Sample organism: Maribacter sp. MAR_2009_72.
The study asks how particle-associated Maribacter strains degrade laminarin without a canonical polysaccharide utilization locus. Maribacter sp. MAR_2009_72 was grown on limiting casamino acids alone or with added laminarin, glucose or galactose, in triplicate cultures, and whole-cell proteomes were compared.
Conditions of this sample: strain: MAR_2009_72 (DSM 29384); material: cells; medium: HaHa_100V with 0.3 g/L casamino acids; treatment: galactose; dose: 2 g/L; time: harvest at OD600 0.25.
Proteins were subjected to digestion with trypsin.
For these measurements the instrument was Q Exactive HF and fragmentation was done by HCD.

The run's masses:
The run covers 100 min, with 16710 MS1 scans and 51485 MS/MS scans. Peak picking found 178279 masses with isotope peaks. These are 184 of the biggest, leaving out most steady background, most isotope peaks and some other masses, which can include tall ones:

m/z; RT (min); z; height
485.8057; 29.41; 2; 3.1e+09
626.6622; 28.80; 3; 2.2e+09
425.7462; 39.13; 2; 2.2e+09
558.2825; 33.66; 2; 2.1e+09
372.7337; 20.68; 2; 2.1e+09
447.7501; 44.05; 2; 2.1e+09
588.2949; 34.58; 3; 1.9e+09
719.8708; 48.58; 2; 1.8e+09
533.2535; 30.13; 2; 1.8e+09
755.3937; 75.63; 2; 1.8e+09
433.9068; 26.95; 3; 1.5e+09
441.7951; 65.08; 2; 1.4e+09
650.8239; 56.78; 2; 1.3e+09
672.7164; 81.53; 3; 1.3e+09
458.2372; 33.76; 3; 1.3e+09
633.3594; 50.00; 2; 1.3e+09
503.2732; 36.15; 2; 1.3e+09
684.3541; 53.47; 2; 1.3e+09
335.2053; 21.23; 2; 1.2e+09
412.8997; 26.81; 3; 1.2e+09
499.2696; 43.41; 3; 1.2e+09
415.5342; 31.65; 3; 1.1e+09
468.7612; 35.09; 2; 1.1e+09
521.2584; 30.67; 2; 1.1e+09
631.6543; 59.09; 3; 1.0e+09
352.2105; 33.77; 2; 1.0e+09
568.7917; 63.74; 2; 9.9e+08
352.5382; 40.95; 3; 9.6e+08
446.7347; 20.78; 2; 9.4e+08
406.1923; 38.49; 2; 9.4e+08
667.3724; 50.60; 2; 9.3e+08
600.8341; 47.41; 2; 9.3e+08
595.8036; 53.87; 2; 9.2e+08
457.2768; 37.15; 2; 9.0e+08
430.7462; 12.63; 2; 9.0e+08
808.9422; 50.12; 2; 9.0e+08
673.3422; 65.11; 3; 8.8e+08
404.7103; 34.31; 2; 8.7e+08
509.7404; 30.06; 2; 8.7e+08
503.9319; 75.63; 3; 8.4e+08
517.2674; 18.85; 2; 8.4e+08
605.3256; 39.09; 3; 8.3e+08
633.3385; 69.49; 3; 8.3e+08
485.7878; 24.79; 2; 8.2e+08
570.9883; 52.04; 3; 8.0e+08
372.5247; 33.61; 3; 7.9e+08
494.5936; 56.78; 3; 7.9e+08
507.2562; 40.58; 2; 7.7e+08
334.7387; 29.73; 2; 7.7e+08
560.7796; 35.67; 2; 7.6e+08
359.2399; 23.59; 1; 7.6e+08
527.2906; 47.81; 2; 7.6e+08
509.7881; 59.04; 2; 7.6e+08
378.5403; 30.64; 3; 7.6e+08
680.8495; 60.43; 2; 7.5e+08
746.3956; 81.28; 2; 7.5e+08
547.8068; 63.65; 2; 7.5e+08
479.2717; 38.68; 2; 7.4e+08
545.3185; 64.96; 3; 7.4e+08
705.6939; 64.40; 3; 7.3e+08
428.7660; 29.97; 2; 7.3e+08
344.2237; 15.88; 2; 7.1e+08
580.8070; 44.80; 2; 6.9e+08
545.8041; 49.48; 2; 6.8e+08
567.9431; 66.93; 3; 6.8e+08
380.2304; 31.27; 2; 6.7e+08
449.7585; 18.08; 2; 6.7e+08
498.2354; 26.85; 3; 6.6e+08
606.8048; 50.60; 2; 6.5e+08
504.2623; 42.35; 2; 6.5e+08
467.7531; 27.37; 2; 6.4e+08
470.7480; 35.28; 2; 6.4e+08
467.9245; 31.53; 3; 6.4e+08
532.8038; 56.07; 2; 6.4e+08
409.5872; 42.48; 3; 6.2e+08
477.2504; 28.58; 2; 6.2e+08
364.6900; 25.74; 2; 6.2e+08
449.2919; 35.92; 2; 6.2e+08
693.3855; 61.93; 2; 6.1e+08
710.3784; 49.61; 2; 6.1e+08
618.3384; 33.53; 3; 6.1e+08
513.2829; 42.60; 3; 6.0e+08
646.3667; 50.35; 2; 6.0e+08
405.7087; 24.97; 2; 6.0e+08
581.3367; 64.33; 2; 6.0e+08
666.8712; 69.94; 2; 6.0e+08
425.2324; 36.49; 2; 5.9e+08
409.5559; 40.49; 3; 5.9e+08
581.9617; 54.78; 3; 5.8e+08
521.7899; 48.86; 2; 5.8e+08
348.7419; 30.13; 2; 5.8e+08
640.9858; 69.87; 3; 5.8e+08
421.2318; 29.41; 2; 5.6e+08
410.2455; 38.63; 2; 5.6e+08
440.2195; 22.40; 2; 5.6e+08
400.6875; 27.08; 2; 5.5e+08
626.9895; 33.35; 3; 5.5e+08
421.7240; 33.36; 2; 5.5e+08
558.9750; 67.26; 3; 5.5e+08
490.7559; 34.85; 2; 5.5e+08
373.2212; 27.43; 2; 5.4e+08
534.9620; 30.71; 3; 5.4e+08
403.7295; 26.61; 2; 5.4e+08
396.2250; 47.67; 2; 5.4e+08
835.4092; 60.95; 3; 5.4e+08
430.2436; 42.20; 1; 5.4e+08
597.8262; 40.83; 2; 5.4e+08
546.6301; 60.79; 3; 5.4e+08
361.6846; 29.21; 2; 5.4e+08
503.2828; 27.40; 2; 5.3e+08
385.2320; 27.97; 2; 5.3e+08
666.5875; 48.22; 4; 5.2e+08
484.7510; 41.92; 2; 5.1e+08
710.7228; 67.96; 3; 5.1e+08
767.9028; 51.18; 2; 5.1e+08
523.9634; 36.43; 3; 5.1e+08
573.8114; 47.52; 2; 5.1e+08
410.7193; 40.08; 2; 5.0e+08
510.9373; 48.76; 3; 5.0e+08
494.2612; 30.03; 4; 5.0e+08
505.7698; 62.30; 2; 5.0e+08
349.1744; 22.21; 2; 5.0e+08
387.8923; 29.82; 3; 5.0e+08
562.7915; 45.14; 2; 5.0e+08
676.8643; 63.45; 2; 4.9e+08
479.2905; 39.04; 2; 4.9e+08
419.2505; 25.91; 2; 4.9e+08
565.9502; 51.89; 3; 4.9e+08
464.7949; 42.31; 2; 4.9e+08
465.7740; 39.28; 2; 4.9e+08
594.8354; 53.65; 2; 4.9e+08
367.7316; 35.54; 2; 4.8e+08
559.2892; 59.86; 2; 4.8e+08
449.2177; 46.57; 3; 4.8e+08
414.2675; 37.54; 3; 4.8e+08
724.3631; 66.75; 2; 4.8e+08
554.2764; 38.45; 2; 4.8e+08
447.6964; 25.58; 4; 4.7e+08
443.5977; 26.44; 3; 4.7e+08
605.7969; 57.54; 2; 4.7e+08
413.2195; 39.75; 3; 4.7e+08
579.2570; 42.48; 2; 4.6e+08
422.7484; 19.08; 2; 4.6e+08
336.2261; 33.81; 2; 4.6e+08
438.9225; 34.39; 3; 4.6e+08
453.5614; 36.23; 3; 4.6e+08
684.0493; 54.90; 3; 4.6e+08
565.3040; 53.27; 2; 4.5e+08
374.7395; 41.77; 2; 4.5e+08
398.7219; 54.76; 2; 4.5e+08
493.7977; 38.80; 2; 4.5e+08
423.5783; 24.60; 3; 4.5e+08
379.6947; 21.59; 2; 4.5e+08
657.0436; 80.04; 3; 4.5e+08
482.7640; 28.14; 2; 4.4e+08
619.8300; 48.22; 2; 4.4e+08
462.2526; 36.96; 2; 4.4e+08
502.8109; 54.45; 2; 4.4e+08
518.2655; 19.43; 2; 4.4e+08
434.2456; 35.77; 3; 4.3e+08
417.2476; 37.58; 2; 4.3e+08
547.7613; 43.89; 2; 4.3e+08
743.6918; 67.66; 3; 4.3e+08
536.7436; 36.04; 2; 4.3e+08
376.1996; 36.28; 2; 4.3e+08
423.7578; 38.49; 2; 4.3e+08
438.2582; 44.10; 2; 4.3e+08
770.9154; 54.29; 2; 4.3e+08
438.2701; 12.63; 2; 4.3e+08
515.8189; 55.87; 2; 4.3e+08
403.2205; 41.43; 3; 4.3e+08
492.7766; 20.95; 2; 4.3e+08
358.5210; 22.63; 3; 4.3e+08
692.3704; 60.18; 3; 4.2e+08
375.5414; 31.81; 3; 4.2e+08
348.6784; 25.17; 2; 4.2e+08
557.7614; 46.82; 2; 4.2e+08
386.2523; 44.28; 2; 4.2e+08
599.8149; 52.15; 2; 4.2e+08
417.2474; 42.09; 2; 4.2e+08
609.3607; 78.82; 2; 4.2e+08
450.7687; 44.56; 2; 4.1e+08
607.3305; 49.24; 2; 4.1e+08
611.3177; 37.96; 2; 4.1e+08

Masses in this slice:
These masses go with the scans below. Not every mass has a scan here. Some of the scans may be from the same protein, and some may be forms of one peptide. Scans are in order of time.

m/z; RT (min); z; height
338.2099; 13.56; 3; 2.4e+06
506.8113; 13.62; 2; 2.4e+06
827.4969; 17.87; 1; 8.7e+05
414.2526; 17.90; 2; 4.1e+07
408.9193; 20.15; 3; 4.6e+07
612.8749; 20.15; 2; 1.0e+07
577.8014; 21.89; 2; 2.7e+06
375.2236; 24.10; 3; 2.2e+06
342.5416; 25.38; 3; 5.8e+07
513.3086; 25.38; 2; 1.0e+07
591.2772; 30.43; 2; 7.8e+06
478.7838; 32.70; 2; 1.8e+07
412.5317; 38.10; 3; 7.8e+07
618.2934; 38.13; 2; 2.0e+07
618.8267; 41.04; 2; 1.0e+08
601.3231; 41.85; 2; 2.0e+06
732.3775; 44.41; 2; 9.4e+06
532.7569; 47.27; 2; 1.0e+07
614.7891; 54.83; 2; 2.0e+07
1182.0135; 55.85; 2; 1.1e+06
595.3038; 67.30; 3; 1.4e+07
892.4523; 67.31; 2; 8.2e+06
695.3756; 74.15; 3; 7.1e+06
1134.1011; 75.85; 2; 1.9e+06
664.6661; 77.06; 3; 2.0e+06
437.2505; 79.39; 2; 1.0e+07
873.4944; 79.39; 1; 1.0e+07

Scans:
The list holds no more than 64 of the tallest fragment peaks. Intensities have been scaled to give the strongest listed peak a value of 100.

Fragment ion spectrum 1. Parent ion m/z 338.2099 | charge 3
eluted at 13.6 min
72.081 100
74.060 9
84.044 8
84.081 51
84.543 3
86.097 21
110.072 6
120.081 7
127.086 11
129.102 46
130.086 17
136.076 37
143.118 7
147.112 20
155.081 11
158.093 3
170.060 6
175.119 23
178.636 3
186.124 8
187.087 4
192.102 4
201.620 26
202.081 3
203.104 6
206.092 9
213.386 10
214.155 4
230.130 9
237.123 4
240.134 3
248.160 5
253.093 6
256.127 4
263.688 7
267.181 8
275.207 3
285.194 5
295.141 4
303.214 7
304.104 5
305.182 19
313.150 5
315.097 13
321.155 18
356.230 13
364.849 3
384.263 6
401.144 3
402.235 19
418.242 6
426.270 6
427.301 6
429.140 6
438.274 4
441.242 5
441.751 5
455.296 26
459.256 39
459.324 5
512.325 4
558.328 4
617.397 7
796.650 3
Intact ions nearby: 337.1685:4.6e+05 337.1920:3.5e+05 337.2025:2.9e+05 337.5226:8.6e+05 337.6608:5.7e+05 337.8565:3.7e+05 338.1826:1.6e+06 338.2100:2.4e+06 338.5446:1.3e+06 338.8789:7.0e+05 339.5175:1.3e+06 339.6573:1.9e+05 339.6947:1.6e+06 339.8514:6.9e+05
Explained peaks: y1 +K (147.112) | y1^2+ (74.060) | y2 +T (248.160) | y3 +G (305.182) | y4 +P (402.235) | y4^2+ (201.620) | y5 +G (459.256) | y5^2+ (230.130) | y6 +V (558.328) | b2 +GK (186.124) | b3 +V (285.194) | b4 +V (384.263) | b5 +A (455.296) | y1-H2O (129.102) | y1-NH3 (130.086) | y5-H2O (441.242) | b3-H2O (267.181) | b5-NH3 (438.274) | a5 (427.301) | GP-CO internal (127.086) | GP internal (155.081) | PGT internal (256.127) | GPGT internal (313.150) | imm. V (72.081) | imm. K-NH3 (84.081)
Call: GKVVAVGPGTK
Match confidence: very strong, 99%

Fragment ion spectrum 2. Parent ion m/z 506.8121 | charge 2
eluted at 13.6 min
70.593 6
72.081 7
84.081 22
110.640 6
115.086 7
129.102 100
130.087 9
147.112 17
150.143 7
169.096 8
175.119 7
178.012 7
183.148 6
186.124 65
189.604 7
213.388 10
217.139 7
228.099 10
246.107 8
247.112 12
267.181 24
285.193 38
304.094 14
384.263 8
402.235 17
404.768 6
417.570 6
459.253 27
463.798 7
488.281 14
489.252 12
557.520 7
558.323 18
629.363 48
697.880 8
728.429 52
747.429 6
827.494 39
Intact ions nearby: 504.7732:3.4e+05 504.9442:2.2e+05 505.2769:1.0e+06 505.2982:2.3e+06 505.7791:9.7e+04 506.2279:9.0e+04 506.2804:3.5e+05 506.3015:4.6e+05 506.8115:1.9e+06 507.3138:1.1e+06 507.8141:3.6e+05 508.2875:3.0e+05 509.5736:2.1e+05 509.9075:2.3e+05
The same neutral mass as scan 1, in a different charge state and at about the same time. Shared peaks include scan 1's b2, b3, b4, y1, y4, y5 and y6.
Explained peaks: y1 +K (147.112) | y4 +PGT (402.235) | y5 +G (459.253) | y6 +V (558.323) | y7 +A (629.363) | y8 +V (728.429) | y9 +V (827.494) | b2 +GK (186.124) | b3 +V (285.193) | b4 +V (384.263) | y1-H2O (129.102) | y1-NH3 (130.087) | b2-NH3 (169.096) | b3-H2O (267.181) | imm. V (72.081) | imm. K-NH3 (84.081)
Call: GKVVAVGPGTK
Match confidence: very strong, 99%

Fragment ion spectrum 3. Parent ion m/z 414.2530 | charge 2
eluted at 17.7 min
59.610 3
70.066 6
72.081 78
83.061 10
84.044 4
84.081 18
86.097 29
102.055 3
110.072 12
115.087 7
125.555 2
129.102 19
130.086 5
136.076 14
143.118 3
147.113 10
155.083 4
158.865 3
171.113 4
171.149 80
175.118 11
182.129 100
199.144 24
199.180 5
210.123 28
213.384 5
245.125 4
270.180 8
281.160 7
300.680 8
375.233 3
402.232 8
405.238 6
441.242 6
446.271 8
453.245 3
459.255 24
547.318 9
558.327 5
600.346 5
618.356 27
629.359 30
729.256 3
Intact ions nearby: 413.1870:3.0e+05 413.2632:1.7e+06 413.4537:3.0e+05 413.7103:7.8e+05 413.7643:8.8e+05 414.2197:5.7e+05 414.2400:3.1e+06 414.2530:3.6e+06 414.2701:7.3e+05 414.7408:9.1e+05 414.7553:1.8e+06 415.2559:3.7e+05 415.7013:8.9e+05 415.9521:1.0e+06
Relative to scan 1, this peptide measures about 185.12 Da lighter. Recurring here: scan 1's y1, y4, y5 and y6. Shifted by that mass: that scan's b4 to 199.144 (b2 here), b5 to 270.180 (b3 here).
Explained peaks: y1 +K (147.113) | y4 +PGT (402.232) | y5 +G (459.255) | y6 +V (558.327) | y7 +A (629.359) | b2 +VV (199.144) | b3 +A (270.180) | y1-H2O (129.102) | y1-NH3 (130.086) | y5-H2O (441.242) | a2 (171.149) | VA-CO internal (143.118) | GP internal (155.083) | VA internal (171.113) | imm. P (70.066) | imm. V (72.081) | imm. K-NH3 (84.081)
Call: VVAVGPGTK
Match confidence: very strong, 99%

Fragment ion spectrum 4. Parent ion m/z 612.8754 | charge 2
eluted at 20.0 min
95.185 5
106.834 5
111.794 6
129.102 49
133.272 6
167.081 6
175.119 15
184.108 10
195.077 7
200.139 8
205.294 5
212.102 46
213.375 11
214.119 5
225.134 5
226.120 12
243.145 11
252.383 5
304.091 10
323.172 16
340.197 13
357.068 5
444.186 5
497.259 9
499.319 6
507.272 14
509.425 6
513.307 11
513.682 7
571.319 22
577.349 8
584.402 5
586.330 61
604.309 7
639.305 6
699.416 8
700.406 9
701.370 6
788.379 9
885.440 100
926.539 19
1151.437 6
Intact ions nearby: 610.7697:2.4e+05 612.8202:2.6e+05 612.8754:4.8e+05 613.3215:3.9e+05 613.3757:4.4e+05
Explained peaks: y1 +R (175.119) | y5 (571.319) | y6 +K (699.416) | y8 +NI (926.539) | y9^2+ +V (513.307) | y10^2+ +K (577.349) | b2 +AK (200.139)
Call: AKVNIKPLADR
Match confidence: very strong, 99%

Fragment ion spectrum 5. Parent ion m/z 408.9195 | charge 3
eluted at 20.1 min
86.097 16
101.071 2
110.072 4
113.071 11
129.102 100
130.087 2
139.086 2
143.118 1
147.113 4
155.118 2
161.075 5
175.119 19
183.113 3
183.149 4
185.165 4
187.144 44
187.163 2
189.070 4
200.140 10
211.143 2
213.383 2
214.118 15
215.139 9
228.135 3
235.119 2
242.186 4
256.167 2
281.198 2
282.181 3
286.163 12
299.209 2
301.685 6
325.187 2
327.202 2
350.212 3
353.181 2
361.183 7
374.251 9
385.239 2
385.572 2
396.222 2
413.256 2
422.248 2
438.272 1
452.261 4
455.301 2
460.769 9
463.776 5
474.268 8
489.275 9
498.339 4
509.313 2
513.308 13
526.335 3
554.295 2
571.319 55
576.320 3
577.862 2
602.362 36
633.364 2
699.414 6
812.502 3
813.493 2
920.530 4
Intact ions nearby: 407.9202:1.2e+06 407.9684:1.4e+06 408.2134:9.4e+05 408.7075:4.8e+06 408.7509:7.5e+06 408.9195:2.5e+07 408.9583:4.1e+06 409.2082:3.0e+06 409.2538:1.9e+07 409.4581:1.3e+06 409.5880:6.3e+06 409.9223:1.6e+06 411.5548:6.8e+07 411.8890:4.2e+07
Same neutral mass as scan 4, at another charge and at about the same time. The peaks in common include that scan's b2, y1, y5, y6 and y9^2+.
Explained peaks: y1 +R (175.119) | y3 +AD (361.183) | y4 +L (474.268) | y5 +P (571.319) | y5^2+ (286.163) | y6 +K (699.414) | y6^2+ (350.212) | y7 +I (812.502) | y8^2+ +N (463.776) | y9^2+ +V (513.308) | y10^3+ +K (385.239) | b2 +AK (200.140) | b3 +V (299.209) | b4 +N (413.256) | b5 +I (526.335) | y5-NH3 (554.295) | b2-NH3 (183.113) | b3-H2O (281.198) | b3-NH3 (282.181) | b4-NH3 (396.222) | b5-NH3 (509.313) | a5 (498.339) | VNI internal (327.202) | KVNI internal (455.301) | imm. L/I (86.097)
Call: AKVNIKPLADR
Match confidence: very strong, 99%

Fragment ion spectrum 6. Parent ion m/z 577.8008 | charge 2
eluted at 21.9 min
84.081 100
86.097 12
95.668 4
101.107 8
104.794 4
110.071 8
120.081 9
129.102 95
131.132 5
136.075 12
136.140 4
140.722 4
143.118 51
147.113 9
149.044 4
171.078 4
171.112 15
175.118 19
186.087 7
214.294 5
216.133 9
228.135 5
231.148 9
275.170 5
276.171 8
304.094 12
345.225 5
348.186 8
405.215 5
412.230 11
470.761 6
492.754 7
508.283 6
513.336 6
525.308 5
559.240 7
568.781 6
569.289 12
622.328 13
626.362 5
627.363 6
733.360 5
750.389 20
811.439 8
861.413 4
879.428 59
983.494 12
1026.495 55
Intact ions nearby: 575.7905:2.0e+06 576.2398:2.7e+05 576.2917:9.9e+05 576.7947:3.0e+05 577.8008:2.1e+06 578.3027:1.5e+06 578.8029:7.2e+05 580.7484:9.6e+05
Explained peaks: y1 +R (175.118) | y3 +AV (345.225) | y4 +Y (508.283) | y5 +N (622.328) | y6 +Q (750.389) | y7 +E (879.428) | y8 +F (1026.495) | b2 +KF (276.171) | b3 +E (405.215) | y6-NH3 (733.360) | y7-H2O (861.413) | a1 (101.107) | precursor-NH3^2+ (569.289) | imm. K-NH3 (84.081) | imm. F (120.081) | imm. Y (136.075)
Call: KFEQNYAVR
Match confidence: very strong, 99%

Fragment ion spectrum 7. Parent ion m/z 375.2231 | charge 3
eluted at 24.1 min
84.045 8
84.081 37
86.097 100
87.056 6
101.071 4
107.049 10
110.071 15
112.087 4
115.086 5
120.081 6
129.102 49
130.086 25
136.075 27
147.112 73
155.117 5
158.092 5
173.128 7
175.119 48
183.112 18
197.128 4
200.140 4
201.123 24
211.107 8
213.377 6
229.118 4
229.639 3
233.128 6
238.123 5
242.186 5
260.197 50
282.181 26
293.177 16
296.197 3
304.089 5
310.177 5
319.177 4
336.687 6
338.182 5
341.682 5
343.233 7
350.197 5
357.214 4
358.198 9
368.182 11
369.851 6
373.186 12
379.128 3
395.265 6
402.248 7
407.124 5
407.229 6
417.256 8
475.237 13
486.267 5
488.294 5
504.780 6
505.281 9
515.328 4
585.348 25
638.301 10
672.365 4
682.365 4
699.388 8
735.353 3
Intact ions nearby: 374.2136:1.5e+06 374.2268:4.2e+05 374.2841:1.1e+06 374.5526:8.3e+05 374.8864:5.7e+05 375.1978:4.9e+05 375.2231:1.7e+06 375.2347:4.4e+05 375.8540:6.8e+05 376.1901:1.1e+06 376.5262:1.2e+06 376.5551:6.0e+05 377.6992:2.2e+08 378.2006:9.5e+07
Explained peaks: none
Call: unknown

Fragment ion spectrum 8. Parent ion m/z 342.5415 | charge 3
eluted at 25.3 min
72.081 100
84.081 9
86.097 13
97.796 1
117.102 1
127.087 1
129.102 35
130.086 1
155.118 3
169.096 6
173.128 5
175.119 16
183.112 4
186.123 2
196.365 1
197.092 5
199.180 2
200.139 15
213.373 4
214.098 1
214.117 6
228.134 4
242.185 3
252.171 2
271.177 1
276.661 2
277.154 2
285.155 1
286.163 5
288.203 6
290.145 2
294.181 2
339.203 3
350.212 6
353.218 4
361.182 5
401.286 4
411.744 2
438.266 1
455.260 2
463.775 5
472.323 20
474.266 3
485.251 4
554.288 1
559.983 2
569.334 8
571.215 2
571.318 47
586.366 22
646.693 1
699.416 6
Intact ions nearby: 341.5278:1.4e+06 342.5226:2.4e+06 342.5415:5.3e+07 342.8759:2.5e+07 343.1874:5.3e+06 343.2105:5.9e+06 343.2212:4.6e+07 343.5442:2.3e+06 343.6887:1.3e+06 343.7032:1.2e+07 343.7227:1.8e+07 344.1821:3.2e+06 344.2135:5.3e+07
Compared with scan 4, this peptide measures about 199.13 Da lighter. Recurring here: scan 4's y1, y5 and y6.
Explained peaks: y1 +R (175.119) | y2 +D (290.145) | y3 +A (361.182) | y4 +L (474.266) | y5 +P (571.318) | y5^2+ (286.163) | y6 +K (699.416) | y6^2+ (350.212) | y8^2+ +NI (463.775) | b2 +VN (214.117) | y5-NH3 (554.288) | y5-H2O^2+ (277.154) | y8-NH3^2+ (455.260) | b2-NH3 (197.092) | b4-NH3 (438.266) | a2 (186.123) | NI-CO internal (200.139) | NI internal (228.134) | IK internal (242.185) | imm. V (72.081) | imm. K-NH3 (84.081) | imm. L/I (86.097)
Call: VNIKPLADR
Match confidence: very strong, 99%

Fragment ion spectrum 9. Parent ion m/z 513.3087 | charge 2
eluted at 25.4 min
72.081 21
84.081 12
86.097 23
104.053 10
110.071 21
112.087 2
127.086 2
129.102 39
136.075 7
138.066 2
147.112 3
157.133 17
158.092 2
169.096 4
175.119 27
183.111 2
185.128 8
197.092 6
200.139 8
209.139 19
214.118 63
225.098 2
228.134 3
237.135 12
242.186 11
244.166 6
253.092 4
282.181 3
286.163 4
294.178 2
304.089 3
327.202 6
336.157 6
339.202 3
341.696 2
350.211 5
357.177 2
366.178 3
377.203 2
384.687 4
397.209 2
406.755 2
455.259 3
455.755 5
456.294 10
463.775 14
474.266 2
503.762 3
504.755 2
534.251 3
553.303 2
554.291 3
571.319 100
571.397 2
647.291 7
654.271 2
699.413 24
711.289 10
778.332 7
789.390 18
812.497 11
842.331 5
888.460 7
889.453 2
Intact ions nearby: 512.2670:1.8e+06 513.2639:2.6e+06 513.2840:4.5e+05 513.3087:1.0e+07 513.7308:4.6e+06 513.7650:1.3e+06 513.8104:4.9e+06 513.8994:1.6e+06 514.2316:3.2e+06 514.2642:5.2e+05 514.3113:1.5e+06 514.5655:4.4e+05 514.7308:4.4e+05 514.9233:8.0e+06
Same neutral mass as scan 8, in a different charge state and at about the same time. The peaks in common include that scan's b2, y1, y4, y5, y5^2+, y6, y6^2+ and y8^2+.
Explained peaks: y1 +R (175.119) | y4 +LAD (474.266) | y5 +P (571.319) | y5^2+ (286.163) | y6 +K (699.413) | y6^2+ (350.211) | y7 +I (812.497) | y7^2+ (406.755) | y8^2+ +N (463.775) | b2 +VN (214.118) | b3 +I (327.202) | y1-NH3 (158.092) | y5-H2O (553.303) | y5-NH3 (554.291) | y6-NH3^2+ (341.696) | y8-NH3^2+ (455.259) | b2-NH3 (197.092) | LA-CO internal (157.133) | LA internal (185.128) | NI-CO internal (200.139) | NI internal (228.134) | IK internal (242.186) | PLA internal (282.181) | PLAD internal (397.209) | imm. V (72.081) | imm. K-NH3 (84.081) | imm. L/I (86.097) | imm. R-NH3 (112.087)
Call: VNIKPLADR
Match confidence: very strong, 99%

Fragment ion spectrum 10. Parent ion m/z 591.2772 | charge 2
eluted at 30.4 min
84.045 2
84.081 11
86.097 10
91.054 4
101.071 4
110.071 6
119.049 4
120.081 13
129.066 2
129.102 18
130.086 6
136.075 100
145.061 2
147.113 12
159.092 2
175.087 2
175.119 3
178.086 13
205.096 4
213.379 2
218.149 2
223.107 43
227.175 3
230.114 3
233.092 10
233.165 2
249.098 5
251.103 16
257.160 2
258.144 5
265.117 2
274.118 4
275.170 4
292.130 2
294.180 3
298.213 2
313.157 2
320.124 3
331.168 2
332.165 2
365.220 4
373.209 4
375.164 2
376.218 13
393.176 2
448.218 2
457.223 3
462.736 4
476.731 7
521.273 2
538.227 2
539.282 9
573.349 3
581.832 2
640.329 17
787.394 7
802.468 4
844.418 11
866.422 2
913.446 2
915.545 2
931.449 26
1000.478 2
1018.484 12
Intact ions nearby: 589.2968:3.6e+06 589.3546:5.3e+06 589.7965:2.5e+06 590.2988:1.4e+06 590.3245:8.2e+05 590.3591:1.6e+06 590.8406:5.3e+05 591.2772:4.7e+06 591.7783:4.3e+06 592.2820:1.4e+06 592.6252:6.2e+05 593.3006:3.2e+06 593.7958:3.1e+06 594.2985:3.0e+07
Explained peaks: y1 +K (147.113) | y2 +Q (275.170) | y3 +T (376.218) | y4 +Y (539.282) | y5 +T (640.329) | y6 +F (787.394) | y7 +G (844.418) | y8 +S (931.449) | y9 +S (1018.484) | b2 +YS (251.103) | y1-H2O (129.102) | y1-NH3 (130.086) | y2-H2O (257.160) | y2-NH3 (258.144) | y4-H2O (521.273) | y8-H2O (913.446) | y8-H2O^2+ (457.223) | y9-H2O (1000.478) | b2-H2O (233.092) | b3-H2O (320.124) | a2 (223.107) | SG internal (145.061) | GF internal (205.096) | TQ internal (230.114) | TY internal (265.117) | SGF-H2O internal (274.118) | SGF internal (292.130) | YTQ-H2O internal (375.164) | YTQ internal (393.176) | imm. Q-NH3 (84.045) | imm. K-NH3 (84.081) | imm. Q (101.071) | imm. F (120.081) | imm. Y (136.075)
Call: YSSGFTYTQK
Match confidence: very strong, 99%

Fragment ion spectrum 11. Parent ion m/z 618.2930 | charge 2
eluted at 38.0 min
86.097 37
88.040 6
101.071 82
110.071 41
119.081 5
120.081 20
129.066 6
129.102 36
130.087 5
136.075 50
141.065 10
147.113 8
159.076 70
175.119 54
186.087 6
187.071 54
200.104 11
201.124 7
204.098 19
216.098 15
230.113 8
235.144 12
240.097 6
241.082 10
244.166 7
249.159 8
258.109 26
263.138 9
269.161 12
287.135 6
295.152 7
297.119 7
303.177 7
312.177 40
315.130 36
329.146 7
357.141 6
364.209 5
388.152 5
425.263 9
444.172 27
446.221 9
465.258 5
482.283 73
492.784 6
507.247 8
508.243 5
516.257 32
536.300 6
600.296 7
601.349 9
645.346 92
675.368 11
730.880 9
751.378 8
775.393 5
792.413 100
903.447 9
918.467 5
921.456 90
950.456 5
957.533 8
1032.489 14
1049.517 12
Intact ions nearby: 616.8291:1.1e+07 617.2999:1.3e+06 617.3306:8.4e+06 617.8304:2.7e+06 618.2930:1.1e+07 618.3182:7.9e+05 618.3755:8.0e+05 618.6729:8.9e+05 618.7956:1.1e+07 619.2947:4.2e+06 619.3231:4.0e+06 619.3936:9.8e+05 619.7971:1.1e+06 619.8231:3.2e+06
Explained peaks: y1 +R (175.119) | y2 +H (312.177) | y3 +I (425.263) | y4 +G (482.283) | y5 +Y (645.346) | y6 +F (792.413) | y7 +E (921.456) | y8 +Q (1049.517) | b2 +DA (187.071) | b3 +Q (315.130) | b4 +E (444.172) | y2-NH3 (295.152) | y4-NH3 (465.258) | y6-NH3 (775.393) | y7-H2O (903.447) | y8-NH3 (1032.489) | y8-H2O^2+ (516.257) | b3-H2O (297.119) | a1 (88.040) | a2 (159.076) | a3 (287.135) | AQ internal (200.104) | QE-CO internal (230.113) | QE-H2O internal (240.097) | QE internal (258.109) | AQE internal (329.146) | imm. L/I (86.097) | imm. Q (101.071) | imm. H (110.071) | imm. F (120.081) | imm. Y (136.075)
Call: DAQEFYGIHR
Match confidence: very strong, 99%

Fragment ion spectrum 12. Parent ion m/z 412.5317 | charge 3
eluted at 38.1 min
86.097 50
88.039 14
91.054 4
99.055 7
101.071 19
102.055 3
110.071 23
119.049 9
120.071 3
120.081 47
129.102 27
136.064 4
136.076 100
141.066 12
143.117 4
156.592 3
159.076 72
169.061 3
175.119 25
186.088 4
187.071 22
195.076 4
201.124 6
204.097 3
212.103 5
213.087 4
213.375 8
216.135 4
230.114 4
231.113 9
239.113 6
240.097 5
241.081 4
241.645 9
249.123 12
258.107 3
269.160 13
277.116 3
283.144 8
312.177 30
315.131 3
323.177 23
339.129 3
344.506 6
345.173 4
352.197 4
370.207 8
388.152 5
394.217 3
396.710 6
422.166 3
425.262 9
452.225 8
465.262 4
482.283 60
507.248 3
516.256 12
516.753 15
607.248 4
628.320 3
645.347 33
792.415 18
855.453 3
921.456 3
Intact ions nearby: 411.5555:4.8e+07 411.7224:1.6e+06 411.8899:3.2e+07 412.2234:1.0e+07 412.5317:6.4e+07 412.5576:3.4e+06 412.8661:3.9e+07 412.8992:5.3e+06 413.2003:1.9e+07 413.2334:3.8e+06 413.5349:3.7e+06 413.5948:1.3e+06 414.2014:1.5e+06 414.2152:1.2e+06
The same neutral mass as scan 11, in a different charge state and at about the same time. Recurring here: that scan's b3, y1, y2, y3, y4, y5, y6 and y7.
Explained peaks: y1 +R (175.119) | y2 +H (312.177) | y2^2+ (156.592) | y3 +I (425.262) | y4 +G (482.283) | y4^2+ (241.645) | y5 +Y (645.347) | y5^2+ (323.177) | y6 +F (792.415) | y6^2+ (396.710) | y7 +E (921.456) | b2 +DA (187.071) | b3 +Q (315.131) | y5-NH3 (628.320) | y7-H2O^2+ (452.225) | y8-H2O^2+ (516.256) | y8-NH3^2+ (516.753) | b2-H2O (169.061) | a1 (88.039) | a2 (159.076) | QE-CO internal (230.114) | QE-H2O internal (240.097) | EF-CO internal (249.123) | QE internal (258.107) | EF internal (277.116) | imm. L/I (86.097) | imm. Q (101.071) | imm. E (102.055) | imm. H (110.071) | imm. F (120.081) | imm. Y (136.076)
Call: DAQEFYGIHR
Match confidence: very strong, 99%

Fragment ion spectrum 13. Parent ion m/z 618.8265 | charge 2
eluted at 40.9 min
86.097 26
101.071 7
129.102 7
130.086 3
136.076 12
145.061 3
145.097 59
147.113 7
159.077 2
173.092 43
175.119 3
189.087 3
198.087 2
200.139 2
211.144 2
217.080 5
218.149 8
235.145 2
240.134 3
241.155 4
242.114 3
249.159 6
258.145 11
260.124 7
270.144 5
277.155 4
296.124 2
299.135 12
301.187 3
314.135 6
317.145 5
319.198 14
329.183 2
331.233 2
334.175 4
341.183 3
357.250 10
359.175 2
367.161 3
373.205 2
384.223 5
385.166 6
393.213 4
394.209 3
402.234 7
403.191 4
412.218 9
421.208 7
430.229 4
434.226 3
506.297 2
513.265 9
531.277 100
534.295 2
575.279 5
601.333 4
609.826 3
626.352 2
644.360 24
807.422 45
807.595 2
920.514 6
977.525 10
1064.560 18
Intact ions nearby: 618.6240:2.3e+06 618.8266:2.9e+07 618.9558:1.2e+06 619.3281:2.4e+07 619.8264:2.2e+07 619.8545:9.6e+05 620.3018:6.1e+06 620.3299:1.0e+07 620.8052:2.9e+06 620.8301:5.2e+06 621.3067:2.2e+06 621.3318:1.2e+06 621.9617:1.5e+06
Explained peaks: y1 +K (147.113) | y2 +A (218.149) | y3 +T (319.198) | y4 +D (434.226) | y5 +P (531.277) | y6 +I (644.360) | y7 +Y (807.422) | y8 +L (920.514) | y9 +G (977.525) | y10 +S (1064.560) | b2 +TA (173.092) | b3 +S (260.124) | b4 +G (317.145) | b5 +L (430.229) | y1-H2O (129.102) | y1-NH3 (130.086) | y2-H2O (200.139) | y3-H2O (301.187) | y5-H2O (513.265) | y6-H2O (626.352) | b3-H2O (242.114) | b4-H2O (299.135) | b5-H2O (412.218) | b6-H2O (575.279) | a2 (145.097) | a5 (402.234) | precursor-H2O^2+ (609.826) | SG internal (145.061) | AS internal (159.077) | DT-CO internal (189.087) | IP internal (211.144) | DT internal (217.080) | SGL-H2O internal (240.134) | LY-CO internal (249.159) | SGL internal (258.145) | LY internal (277.155) | PDT-H2O internal (296.124) | PDT internal (314.135) | ASGL internal (329.183) | GLY internal (334.175) | SGLY internal (421.208) | imm. L/I (86.097) | imm. Y (136.076)
Call: TASGLYIPDTAK
Match confidence: moderate, 70%
Competing matches: TASGIYIPDTAK - very weak, 25%
The I/L forms fit the peaks equally well.

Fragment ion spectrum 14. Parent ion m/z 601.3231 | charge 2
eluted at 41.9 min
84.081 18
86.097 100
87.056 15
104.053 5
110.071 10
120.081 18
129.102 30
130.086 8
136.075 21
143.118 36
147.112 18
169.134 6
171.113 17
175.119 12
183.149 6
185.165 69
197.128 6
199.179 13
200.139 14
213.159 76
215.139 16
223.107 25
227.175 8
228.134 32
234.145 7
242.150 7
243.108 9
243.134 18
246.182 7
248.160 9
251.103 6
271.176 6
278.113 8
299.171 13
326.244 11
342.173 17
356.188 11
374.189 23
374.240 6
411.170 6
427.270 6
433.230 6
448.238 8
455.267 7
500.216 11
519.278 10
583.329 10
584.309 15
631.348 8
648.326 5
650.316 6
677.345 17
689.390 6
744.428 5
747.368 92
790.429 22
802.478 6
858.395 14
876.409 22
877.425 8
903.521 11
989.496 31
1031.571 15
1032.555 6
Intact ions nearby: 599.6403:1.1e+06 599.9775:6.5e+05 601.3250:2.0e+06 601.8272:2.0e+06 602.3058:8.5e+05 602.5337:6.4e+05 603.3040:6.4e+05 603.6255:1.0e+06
Explained peaks: y1 +K (147.112) | y2 +T (248.160) | y4 +AE (448.238) | y5 +A (519.278) | y6 +M (650.316) | y7 +P (747.368) | y7^2+ (374.189) | y8 +E (876.409) | y9 +I (989.496) | b2 +VL (213.159) | b3 +I (326.244) | y1-H2O (129.102) | y1-NH3 (130.086) | y8-H2O (858.395) | a2 (185.165) | LI-CO internal (199.179) | IE-CO internal (215.139) | LI internal (227.175) | IE internal (243.134) | PMAAE internal (500.216) | imm. K-NH3 (84.081) | imm. L/I (86.097) | imm. M (104.053)
Call: VLIEPMAAETK
Match confidence: strong, 90%
Looks chimeric with: AVGAIISNEISK, 2+, precursor 601.34. Ions: b2 (171.113) | b3 (228.134) | y2 (234.145) | b4 (299.171) | y6 (677.345) | y7 (790.429) | y10 (1031.571)

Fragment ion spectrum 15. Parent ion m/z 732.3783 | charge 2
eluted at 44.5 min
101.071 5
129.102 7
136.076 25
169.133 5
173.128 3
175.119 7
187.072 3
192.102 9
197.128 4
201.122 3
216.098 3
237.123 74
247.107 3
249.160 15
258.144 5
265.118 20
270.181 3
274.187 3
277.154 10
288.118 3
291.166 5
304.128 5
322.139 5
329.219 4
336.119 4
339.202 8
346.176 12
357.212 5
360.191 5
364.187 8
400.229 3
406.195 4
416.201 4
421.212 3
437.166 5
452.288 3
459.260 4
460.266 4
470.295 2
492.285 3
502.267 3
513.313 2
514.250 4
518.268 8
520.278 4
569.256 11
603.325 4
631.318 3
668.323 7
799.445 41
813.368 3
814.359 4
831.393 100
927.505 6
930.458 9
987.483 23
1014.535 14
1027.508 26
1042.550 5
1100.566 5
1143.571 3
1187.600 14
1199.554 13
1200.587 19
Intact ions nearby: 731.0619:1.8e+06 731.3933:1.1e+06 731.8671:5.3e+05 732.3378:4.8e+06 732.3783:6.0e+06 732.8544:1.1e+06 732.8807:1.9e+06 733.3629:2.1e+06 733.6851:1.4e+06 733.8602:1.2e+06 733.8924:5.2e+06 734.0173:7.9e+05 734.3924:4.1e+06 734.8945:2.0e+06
Explained peaks: y1 +R (175.119) | y4 +QTN (518.268) | y7 +PTD (831.393) | y7^2+ (416.201) | y8 +V (930.458) | y9 +G (987.483) | y10 +L (1100.566) | y11 +S (1187.600) | b2 +IY (277.154) | b3 +S (364.187) | b3-H2O (346.176) | b4-H2O (459.260) | a2 (249.160) | SLG internal (258.144) | LGV internal (270.181) | SLGV internal (357.212) | imm. Q (101.071) | imm. Y (136.076)
Call: IYSLGVPTDQTNR
Match confidence: very strong, 99%
Looks chimeric with: TYGDPVYVYDSGK, 2+, precursor 732.34. Ions: b2 (265.118) | y3 (291.166) | b3 (322.139) | y4 (406.195) | b4 (437.166) | y5 (569.256) | y6 (668.323) | y9 (1027.508) | y11 (1199.554)

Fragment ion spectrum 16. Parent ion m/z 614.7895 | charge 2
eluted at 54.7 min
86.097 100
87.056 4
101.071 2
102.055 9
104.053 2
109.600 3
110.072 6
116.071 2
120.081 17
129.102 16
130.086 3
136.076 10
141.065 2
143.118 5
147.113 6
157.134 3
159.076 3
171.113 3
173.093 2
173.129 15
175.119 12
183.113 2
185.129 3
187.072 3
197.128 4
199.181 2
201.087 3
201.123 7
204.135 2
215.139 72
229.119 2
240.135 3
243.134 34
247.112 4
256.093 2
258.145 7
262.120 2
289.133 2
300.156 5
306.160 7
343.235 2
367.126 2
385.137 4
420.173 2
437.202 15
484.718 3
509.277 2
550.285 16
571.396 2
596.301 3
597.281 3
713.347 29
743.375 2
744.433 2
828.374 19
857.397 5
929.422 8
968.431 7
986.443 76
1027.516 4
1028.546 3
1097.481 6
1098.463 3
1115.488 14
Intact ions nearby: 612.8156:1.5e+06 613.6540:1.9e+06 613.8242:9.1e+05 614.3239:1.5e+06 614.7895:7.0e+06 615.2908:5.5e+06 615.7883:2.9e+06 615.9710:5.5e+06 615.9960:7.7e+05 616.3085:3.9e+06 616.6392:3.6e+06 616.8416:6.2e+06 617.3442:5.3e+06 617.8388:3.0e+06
Explained peaks: y1 +R (175.119) | y2 +M (306.160) | y3 +M (437.202) | y4 +L (550.285) | y5 +Y (713.347) | y6 +D (828.374) | y7 +T (929.422) | y8 +G (986.443) | y9 +E (1115.488) | b2 +LE (243.134) | b3 +G (300.156) | y2-NH3 (289.133) | y3-NH3 (420.173) | y8-H2O (968.431) | y8-H2O^2+ (484.718) | y9-H2O (1097.481) | y9-NH3 (1098.463) | a2 (215.139) | GT-H2O internal (141.065) | GT internal (159.076) | EG internal (187.072) | imm. L/I (86.097) | imm. E (102.055) | imm. M (104.053) | imm. Y (136.076)
Call: LEGTDYLMMR
Match confidence: very strong, 99%

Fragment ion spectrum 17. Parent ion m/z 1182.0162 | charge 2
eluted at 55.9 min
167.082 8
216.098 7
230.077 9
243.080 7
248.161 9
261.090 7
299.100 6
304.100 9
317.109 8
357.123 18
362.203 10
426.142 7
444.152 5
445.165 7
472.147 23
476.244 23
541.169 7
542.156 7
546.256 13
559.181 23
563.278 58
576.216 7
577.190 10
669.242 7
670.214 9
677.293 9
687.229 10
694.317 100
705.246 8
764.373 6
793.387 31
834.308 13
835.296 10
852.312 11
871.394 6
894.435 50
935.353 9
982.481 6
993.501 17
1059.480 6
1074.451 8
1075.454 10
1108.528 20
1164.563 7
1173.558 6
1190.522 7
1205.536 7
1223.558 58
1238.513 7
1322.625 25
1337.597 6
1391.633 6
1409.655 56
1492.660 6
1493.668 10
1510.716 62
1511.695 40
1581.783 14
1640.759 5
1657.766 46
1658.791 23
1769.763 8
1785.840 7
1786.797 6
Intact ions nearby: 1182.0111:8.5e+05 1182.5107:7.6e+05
Explained peaks: y2 +TK (248.161) | y3 +N (362.203) | y4 +N (476.244) | y5 +S (563.278) | y6 +M (694.317) | y7 +V (793.387) | y8 +T (894.435) | y9 +V (993.501) | y10 +D (1108.528) | y11 +D (1223.558) | y12 +V (1322.625) | y13 +S (1409.655) | y14 +T (1510.716) | y15 +F (1657.766) | y16 +Q (1785.840) | b2 +EM (261.090) | b5 +NDS (577.190) | b6 +Q (705.246) | b7 +F (852.312) | y5-NH3 (546.256) | y6-NH3 (677.293) | y11-H2O (1205.536) | y13-H2O (1391.633) | y14-NH3 (1493.668) | y15-NH3 (1640.759) | b2-H2O (243.080) | b3-H2O (357.123) | b4-H2O (472.147) | b5-H2O (559.181) | b7-H2O (834.308) | b7-NH3 (835.296) | b8-H2O (935.353) | SQ internal (216.098) | ND internal (230.077) | NDS-H2O internal (299.100) | NDS internal (317.109) | NDSQ internal (445.165)
Call: EMNDSQFTSVDDVTVMSNNTK via the M+1 peak
Match confidence: very strong, 99%

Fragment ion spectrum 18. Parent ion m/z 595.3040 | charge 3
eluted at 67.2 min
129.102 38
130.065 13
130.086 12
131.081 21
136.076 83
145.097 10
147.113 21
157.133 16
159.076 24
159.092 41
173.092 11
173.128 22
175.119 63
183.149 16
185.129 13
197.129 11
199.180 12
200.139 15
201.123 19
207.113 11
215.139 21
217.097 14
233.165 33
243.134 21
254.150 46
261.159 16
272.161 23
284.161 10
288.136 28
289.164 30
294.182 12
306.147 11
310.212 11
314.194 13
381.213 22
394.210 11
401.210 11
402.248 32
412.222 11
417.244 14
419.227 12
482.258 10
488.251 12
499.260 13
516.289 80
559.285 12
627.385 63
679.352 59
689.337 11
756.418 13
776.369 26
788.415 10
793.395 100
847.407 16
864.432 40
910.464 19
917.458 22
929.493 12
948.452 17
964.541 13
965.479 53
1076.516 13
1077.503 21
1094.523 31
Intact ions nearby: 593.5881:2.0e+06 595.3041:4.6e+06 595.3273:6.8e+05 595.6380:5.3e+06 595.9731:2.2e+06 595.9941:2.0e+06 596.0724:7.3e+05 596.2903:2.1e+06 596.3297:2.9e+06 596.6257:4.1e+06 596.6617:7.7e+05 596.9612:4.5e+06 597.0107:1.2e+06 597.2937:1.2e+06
Explained peaks: y1 +R (175.119) | y2 +N (289.164) | y3 +I (402.248) | y4 +N (516.289) | y5 +Y (679.352) | y6 +N (793.395) | y7 +A (864.432) | y8 +T (965.479) | y9 +E (1094.523) | b2 +AS (159.076) | b3 +L (272.161) | b4 +F (419.227) | y4-NH3 (499.260) | y6-NH3 (776.369) | y7-NH3 (847.407) | y8-NH3 (948.452) | y9-H2O (1076.516) | y9-NH3 (1077.503) | b3-H2O (254.150) | b5-H2O (488.251) | b6-H2O (559.285) | a2 (131.081) | TA-CO internal (145.097) | AL-CO internal (157.133) | TA internal (173.092) | SL-CO internal (173.128) | AL internal (185.129) | SL internal (201.123) | LE-CO internal (215.139) | LF-CO internal (233.165) | LE internal (243.134) | LF internal (261.159) | FSA-H2O internal (288.136) | FSA internal (306.147) | imm. Y (136.076)
Call: ASLFSALETANYNINR
Match confidence: very strong, 99%

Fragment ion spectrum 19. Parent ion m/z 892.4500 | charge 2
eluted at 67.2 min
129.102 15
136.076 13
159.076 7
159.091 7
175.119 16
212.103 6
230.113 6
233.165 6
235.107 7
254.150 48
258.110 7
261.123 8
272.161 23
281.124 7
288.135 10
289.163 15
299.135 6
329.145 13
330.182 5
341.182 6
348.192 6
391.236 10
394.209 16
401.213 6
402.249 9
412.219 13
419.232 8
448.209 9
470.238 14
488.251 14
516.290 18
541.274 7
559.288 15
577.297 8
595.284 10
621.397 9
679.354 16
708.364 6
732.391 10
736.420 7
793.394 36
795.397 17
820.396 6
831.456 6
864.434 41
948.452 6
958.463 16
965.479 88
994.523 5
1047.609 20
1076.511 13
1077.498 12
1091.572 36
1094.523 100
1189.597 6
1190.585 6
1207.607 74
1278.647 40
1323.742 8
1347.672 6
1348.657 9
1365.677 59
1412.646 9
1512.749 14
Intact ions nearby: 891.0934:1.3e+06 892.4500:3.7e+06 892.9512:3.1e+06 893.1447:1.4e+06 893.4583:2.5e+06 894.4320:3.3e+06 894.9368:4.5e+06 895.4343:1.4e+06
Same neutral mass as scan 18, at another charge and at about the same time. Shared peaks include scan 18's y2, y3, y4, y5, y6, y7, y8 and y9.
Explained peaks: y1 +R (175.119) | y2 +N (289.163) | y3 +I (402.249) | y4 +N (516.290) | y5 +Y (679.354) | y6 +N (793.394) | y7 +A (864.434) | y8 +T (965.479) | y9 +E (1094.523) | y10 +L (1207.607) | y11 +A (1278.647) | y12 +S (1365.677) | y13 +F (1512.749) | b2 +AS (159.076) | b3 +L (272.161) | b4 +F (419.232) | b6 +SA (577.297) | y8-NH3 (948.452) | y9-H2O (1076.511) | y9-NH3 (1077.498) | y10-H2O (1189.597) | y10-NH3 (1190.585) | y12-H2O (1347.672) | y12-NH3 (1348.657) | b3-H2O (254.150) | b5-H2O (488.251) | b6-H2O (559.288) | a4 (391.236) | FS internal (235.107) | SLF-H2O internal (330.182) | SLF internal (348.192) | imm. Y (136.076)
Call: ASLFSALETANYNINR
Match confidence: very strong, 99%

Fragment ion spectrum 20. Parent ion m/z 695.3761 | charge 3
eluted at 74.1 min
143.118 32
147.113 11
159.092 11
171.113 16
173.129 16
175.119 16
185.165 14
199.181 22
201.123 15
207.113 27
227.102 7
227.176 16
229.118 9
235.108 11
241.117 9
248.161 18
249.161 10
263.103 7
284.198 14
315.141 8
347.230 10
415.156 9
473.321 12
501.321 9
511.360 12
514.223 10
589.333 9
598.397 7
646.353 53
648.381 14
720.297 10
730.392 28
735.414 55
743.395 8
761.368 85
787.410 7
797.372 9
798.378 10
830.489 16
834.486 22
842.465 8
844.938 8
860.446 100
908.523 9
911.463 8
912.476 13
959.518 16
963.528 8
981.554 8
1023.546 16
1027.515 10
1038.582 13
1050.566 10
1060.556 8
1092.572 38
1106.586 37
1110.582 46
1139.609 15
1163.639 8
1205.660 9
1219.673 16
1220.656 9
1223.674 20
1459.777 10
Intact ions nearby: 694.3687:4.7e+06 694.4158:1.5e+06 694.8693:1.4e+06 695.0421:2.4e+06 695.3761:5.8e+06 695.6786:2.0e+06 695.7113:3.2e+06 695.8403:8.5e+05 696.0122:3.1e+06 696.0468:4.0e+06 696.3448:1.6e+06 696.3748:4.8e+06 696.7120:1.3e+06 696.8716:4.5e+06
Explained peaks: y1 +K (147.113) | y2 +T (248.161) | y3 +V (347.230) | y5 +NQ (589.333) | y6 +G (646.353) | y8 +VD (860.446) | y10 +SI (1060.556) | b5 (511.360) | b6 +S (598.397) | b8 +YF (908.523) | b9 +D (1023.546) | b10 +S (1110.582) | b11 +I (1223.674) | b10-H2O (1092.572) | b11-H2O (1205.660) | GLL internal (284.198) | DGNQ internal (415.156)
Call: KVGLLSYFDSIVDGNQVTK via the M+1 peak
Match confidence: very strong, 99%

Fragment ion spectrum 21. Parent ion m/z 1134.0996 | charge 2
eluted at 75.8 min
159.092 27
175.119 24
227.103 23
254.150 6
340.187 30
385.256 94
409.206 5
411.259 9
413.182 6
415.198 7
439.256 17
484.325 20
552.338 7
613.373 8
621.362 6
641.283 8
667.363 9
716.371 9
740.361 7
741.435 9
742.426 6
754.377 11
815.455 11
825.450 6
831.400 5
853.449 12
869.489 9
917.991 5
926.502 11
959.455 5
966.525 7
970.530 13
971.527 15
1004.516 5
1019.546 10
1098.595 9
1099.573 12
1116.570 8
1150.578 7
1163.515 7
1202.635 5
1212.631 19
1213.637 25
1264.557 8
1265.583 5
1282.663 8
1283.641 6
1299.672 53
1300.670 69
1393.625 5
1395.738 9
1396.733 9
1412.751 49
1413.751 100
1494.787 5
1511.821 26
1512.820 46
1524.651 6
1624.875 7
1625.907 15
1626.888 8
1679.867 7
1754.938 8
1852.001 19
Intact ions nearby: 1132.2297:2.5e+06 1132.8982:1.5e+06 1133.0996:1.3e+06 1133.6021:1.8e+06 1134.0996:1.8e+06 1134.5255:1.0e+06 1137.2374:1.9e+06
Explained peaks: y1 +R (175.119) | y3 +PL (385.256) | y4 +V (484.325) | y5 +E (613.373) | y6 +Q (741.435) | y7 +Q (869.489) | y8 +T (970.530) | y9 +Q (1098.595) | y10 +N[Deamidated] (1213.637) | y11 +S (1300.670) | y12 +L (1413.751) | y13 +V (1512.820) | y14 +L (1625.907) | y15 +E (1754.938) | y16 +P (1852.001) | y16^2+ (926.502) | y17^2+ +W (1019.546) | b3 +LDW (415.198) | b5 +PE (641.283) | b6 +L (754.377) | b7 +V (853.449) | b8 +L (966.525) | y11-H2O (1282.663) | y11-NH3 (1283.641) | y12-H2O (1395.738) | y12-NH3 (1396.733) | y13-H2O (1494.787) | y16-NH3^2+ (917.991) | b10-H2O (1150.578) | a7 (825.450) | PE internal (227.103) | PEL internal (340.187) | WPE internal (413.182) | PELV internal (439.256) | PELVL internal (552.338) | imm. W (159.092) | y8 M+1 (971.527)
Call: LDWPELVLSN[Deamidated]QTQQEVPLR via the M+1 peak
Match confidence: weak, 45%
Competing matches: LDWPELVLSNQTQQEVPLR via the M+2 peak - very weak, 25%; LDWPELVLSNQ[Deamidated]TQQEVPLR via the M+1 peak - very weak, 15%
The extra dalton could be deamidation or an isotope peak.

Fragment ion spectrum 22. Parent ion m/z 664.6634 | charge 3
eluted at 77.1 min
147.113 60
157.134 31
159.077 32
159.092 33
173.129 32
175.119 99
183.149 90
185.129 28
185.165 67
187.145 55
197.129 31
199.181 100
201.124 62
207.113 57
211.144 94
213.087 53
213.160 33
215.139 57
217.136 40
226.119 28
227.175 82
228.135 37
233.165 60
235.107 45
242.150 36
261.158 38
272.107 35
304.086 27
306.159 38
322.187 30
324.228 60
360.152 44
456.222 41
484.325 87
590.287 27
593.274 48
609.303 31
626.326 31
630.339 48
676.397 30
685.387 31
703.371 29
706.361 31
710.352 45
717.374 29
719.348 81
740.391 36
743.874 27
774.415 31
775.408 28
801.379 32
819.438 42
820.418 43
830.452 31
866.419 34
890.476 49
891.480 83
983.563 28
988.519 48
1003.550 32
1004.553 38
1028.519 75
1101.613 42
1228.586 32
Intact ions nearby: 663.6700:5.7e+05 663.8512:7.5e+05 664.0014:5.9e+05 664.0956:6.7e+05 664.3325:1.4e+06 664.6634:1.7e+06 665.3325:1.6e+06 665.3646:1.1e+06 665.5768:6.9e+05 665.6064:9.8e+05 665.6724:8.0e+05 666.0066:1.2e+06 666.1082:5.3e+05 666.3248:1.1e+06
Explained peaks: y1 +R (175.119) | y2 +M (306.159) | y10 (1228.586) | b2 +YA (235.107) | a2 (207.113)
Call: YAGTELKLEGTDYLMMR via the M+1 peak
Match confidence: weak, 40%

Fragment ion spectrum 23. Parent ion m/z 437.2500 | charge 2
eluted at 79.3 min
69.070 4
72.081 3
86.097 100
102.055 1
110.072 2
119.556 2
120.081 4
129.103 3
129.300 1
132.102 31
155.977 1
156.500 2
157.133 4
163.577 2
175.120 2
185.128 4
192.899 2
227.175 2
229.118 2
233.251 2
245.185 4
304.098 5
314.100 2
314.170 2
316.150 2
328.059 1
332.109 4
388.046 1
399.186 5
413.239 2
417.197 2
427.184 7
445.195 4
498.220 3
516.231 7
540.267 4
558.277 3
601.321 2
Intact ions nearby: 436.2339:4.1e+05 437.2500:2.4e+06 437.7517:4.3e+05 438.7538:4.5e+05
Explained peaks: y1 +I (132.102) | y2 +I (245.185) | b3 +ESD (332.109) | b4 +I (445.195) | b5 +L (558.277) | y2-H2O (227.175) | b3-H2O (314.100) | b4-H2O (427.184) | b5-H2O (540.267) | a1 (102.055) | a4 (417.197) | LA-CO internal (157.133) | LA internal (185.128) | DI internal (229.118) | SDI internal (316.150) | DILA internal (413.239) | imm. L/I (86.097)
Call: ESDILAII
Match confidence: very strong, 98%

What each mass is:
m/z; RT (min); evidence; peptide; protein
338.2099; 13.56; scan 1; GKVVAVGPGTK; groES
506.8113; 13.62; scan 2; GKVVAVGPGTK; groES
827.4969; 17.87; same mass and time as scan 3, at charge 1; VVAVGPGTK; groES
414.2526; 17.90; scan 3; VVAVGPGTK; groES
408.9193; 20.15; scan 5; AKVNIKPLADR; groES
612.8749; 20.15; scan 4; AKVNIKPLADR; groES
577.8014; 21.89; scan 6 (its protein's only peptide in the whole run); KFEQNYAVR; Cell division protein ZapA (A0A1H4Q0D9) (rests on one peptide)
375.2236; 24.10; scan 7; unassigned; -
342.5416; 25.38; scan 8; VNIKPLADR; groES
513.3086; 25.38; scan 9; VNIKPLADR; groES
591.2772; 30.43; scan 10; YSSGFTYTQK; -
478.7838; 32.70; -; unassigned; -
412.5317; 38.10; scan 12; DAQEFYGIHR; -
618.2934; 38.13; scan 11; DAQEFYGIHR; -
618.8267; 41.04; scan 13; TASGLYIPDTAK (I or L uncertain); groES
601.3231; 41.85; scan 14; VLIEPMAAETK; groES
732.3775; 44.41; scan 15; IYSLGVPTDQTNR; -
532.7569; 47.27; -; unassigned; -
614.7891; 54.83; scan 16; LEGTDYLMMR; groES
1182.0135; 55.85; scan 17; EMNDSQFTSVDDVTVMSNNTK via the M+1 peak; -
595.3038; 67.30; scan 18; ASLFSALETANYNINR; -
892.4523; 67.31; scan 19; ASLFSALETANYNINR; -
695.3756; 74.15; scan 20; KVGLLSYFDSIVDGNQVTK via the M+1 peak; -
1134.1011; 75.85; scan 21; LDWPELVLSN[Deamidated]QTQQEVPLR via the M+1 peak (uncertain); -
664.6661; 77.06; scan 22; YAGTELKLEGTDYLMMR via the M+1 peak (only a guess); groES, if the peptide is right
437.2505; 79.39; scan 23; ESDILAII; groES
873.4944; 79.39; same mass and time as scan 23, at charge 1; ESDILAII; groES

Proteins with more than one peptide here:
- Scans 1, 2, 3, 4, 5, 8, 9, 13, 14, 16 and 23: 8 peptides of Co-chaperonin GroES (groES, A0A1H4JZ20, Maribacter dokdonensis). These scans cover residues 2-35, 41-51 and 75-92 of its 92 residues. Scan 22 may belong here too.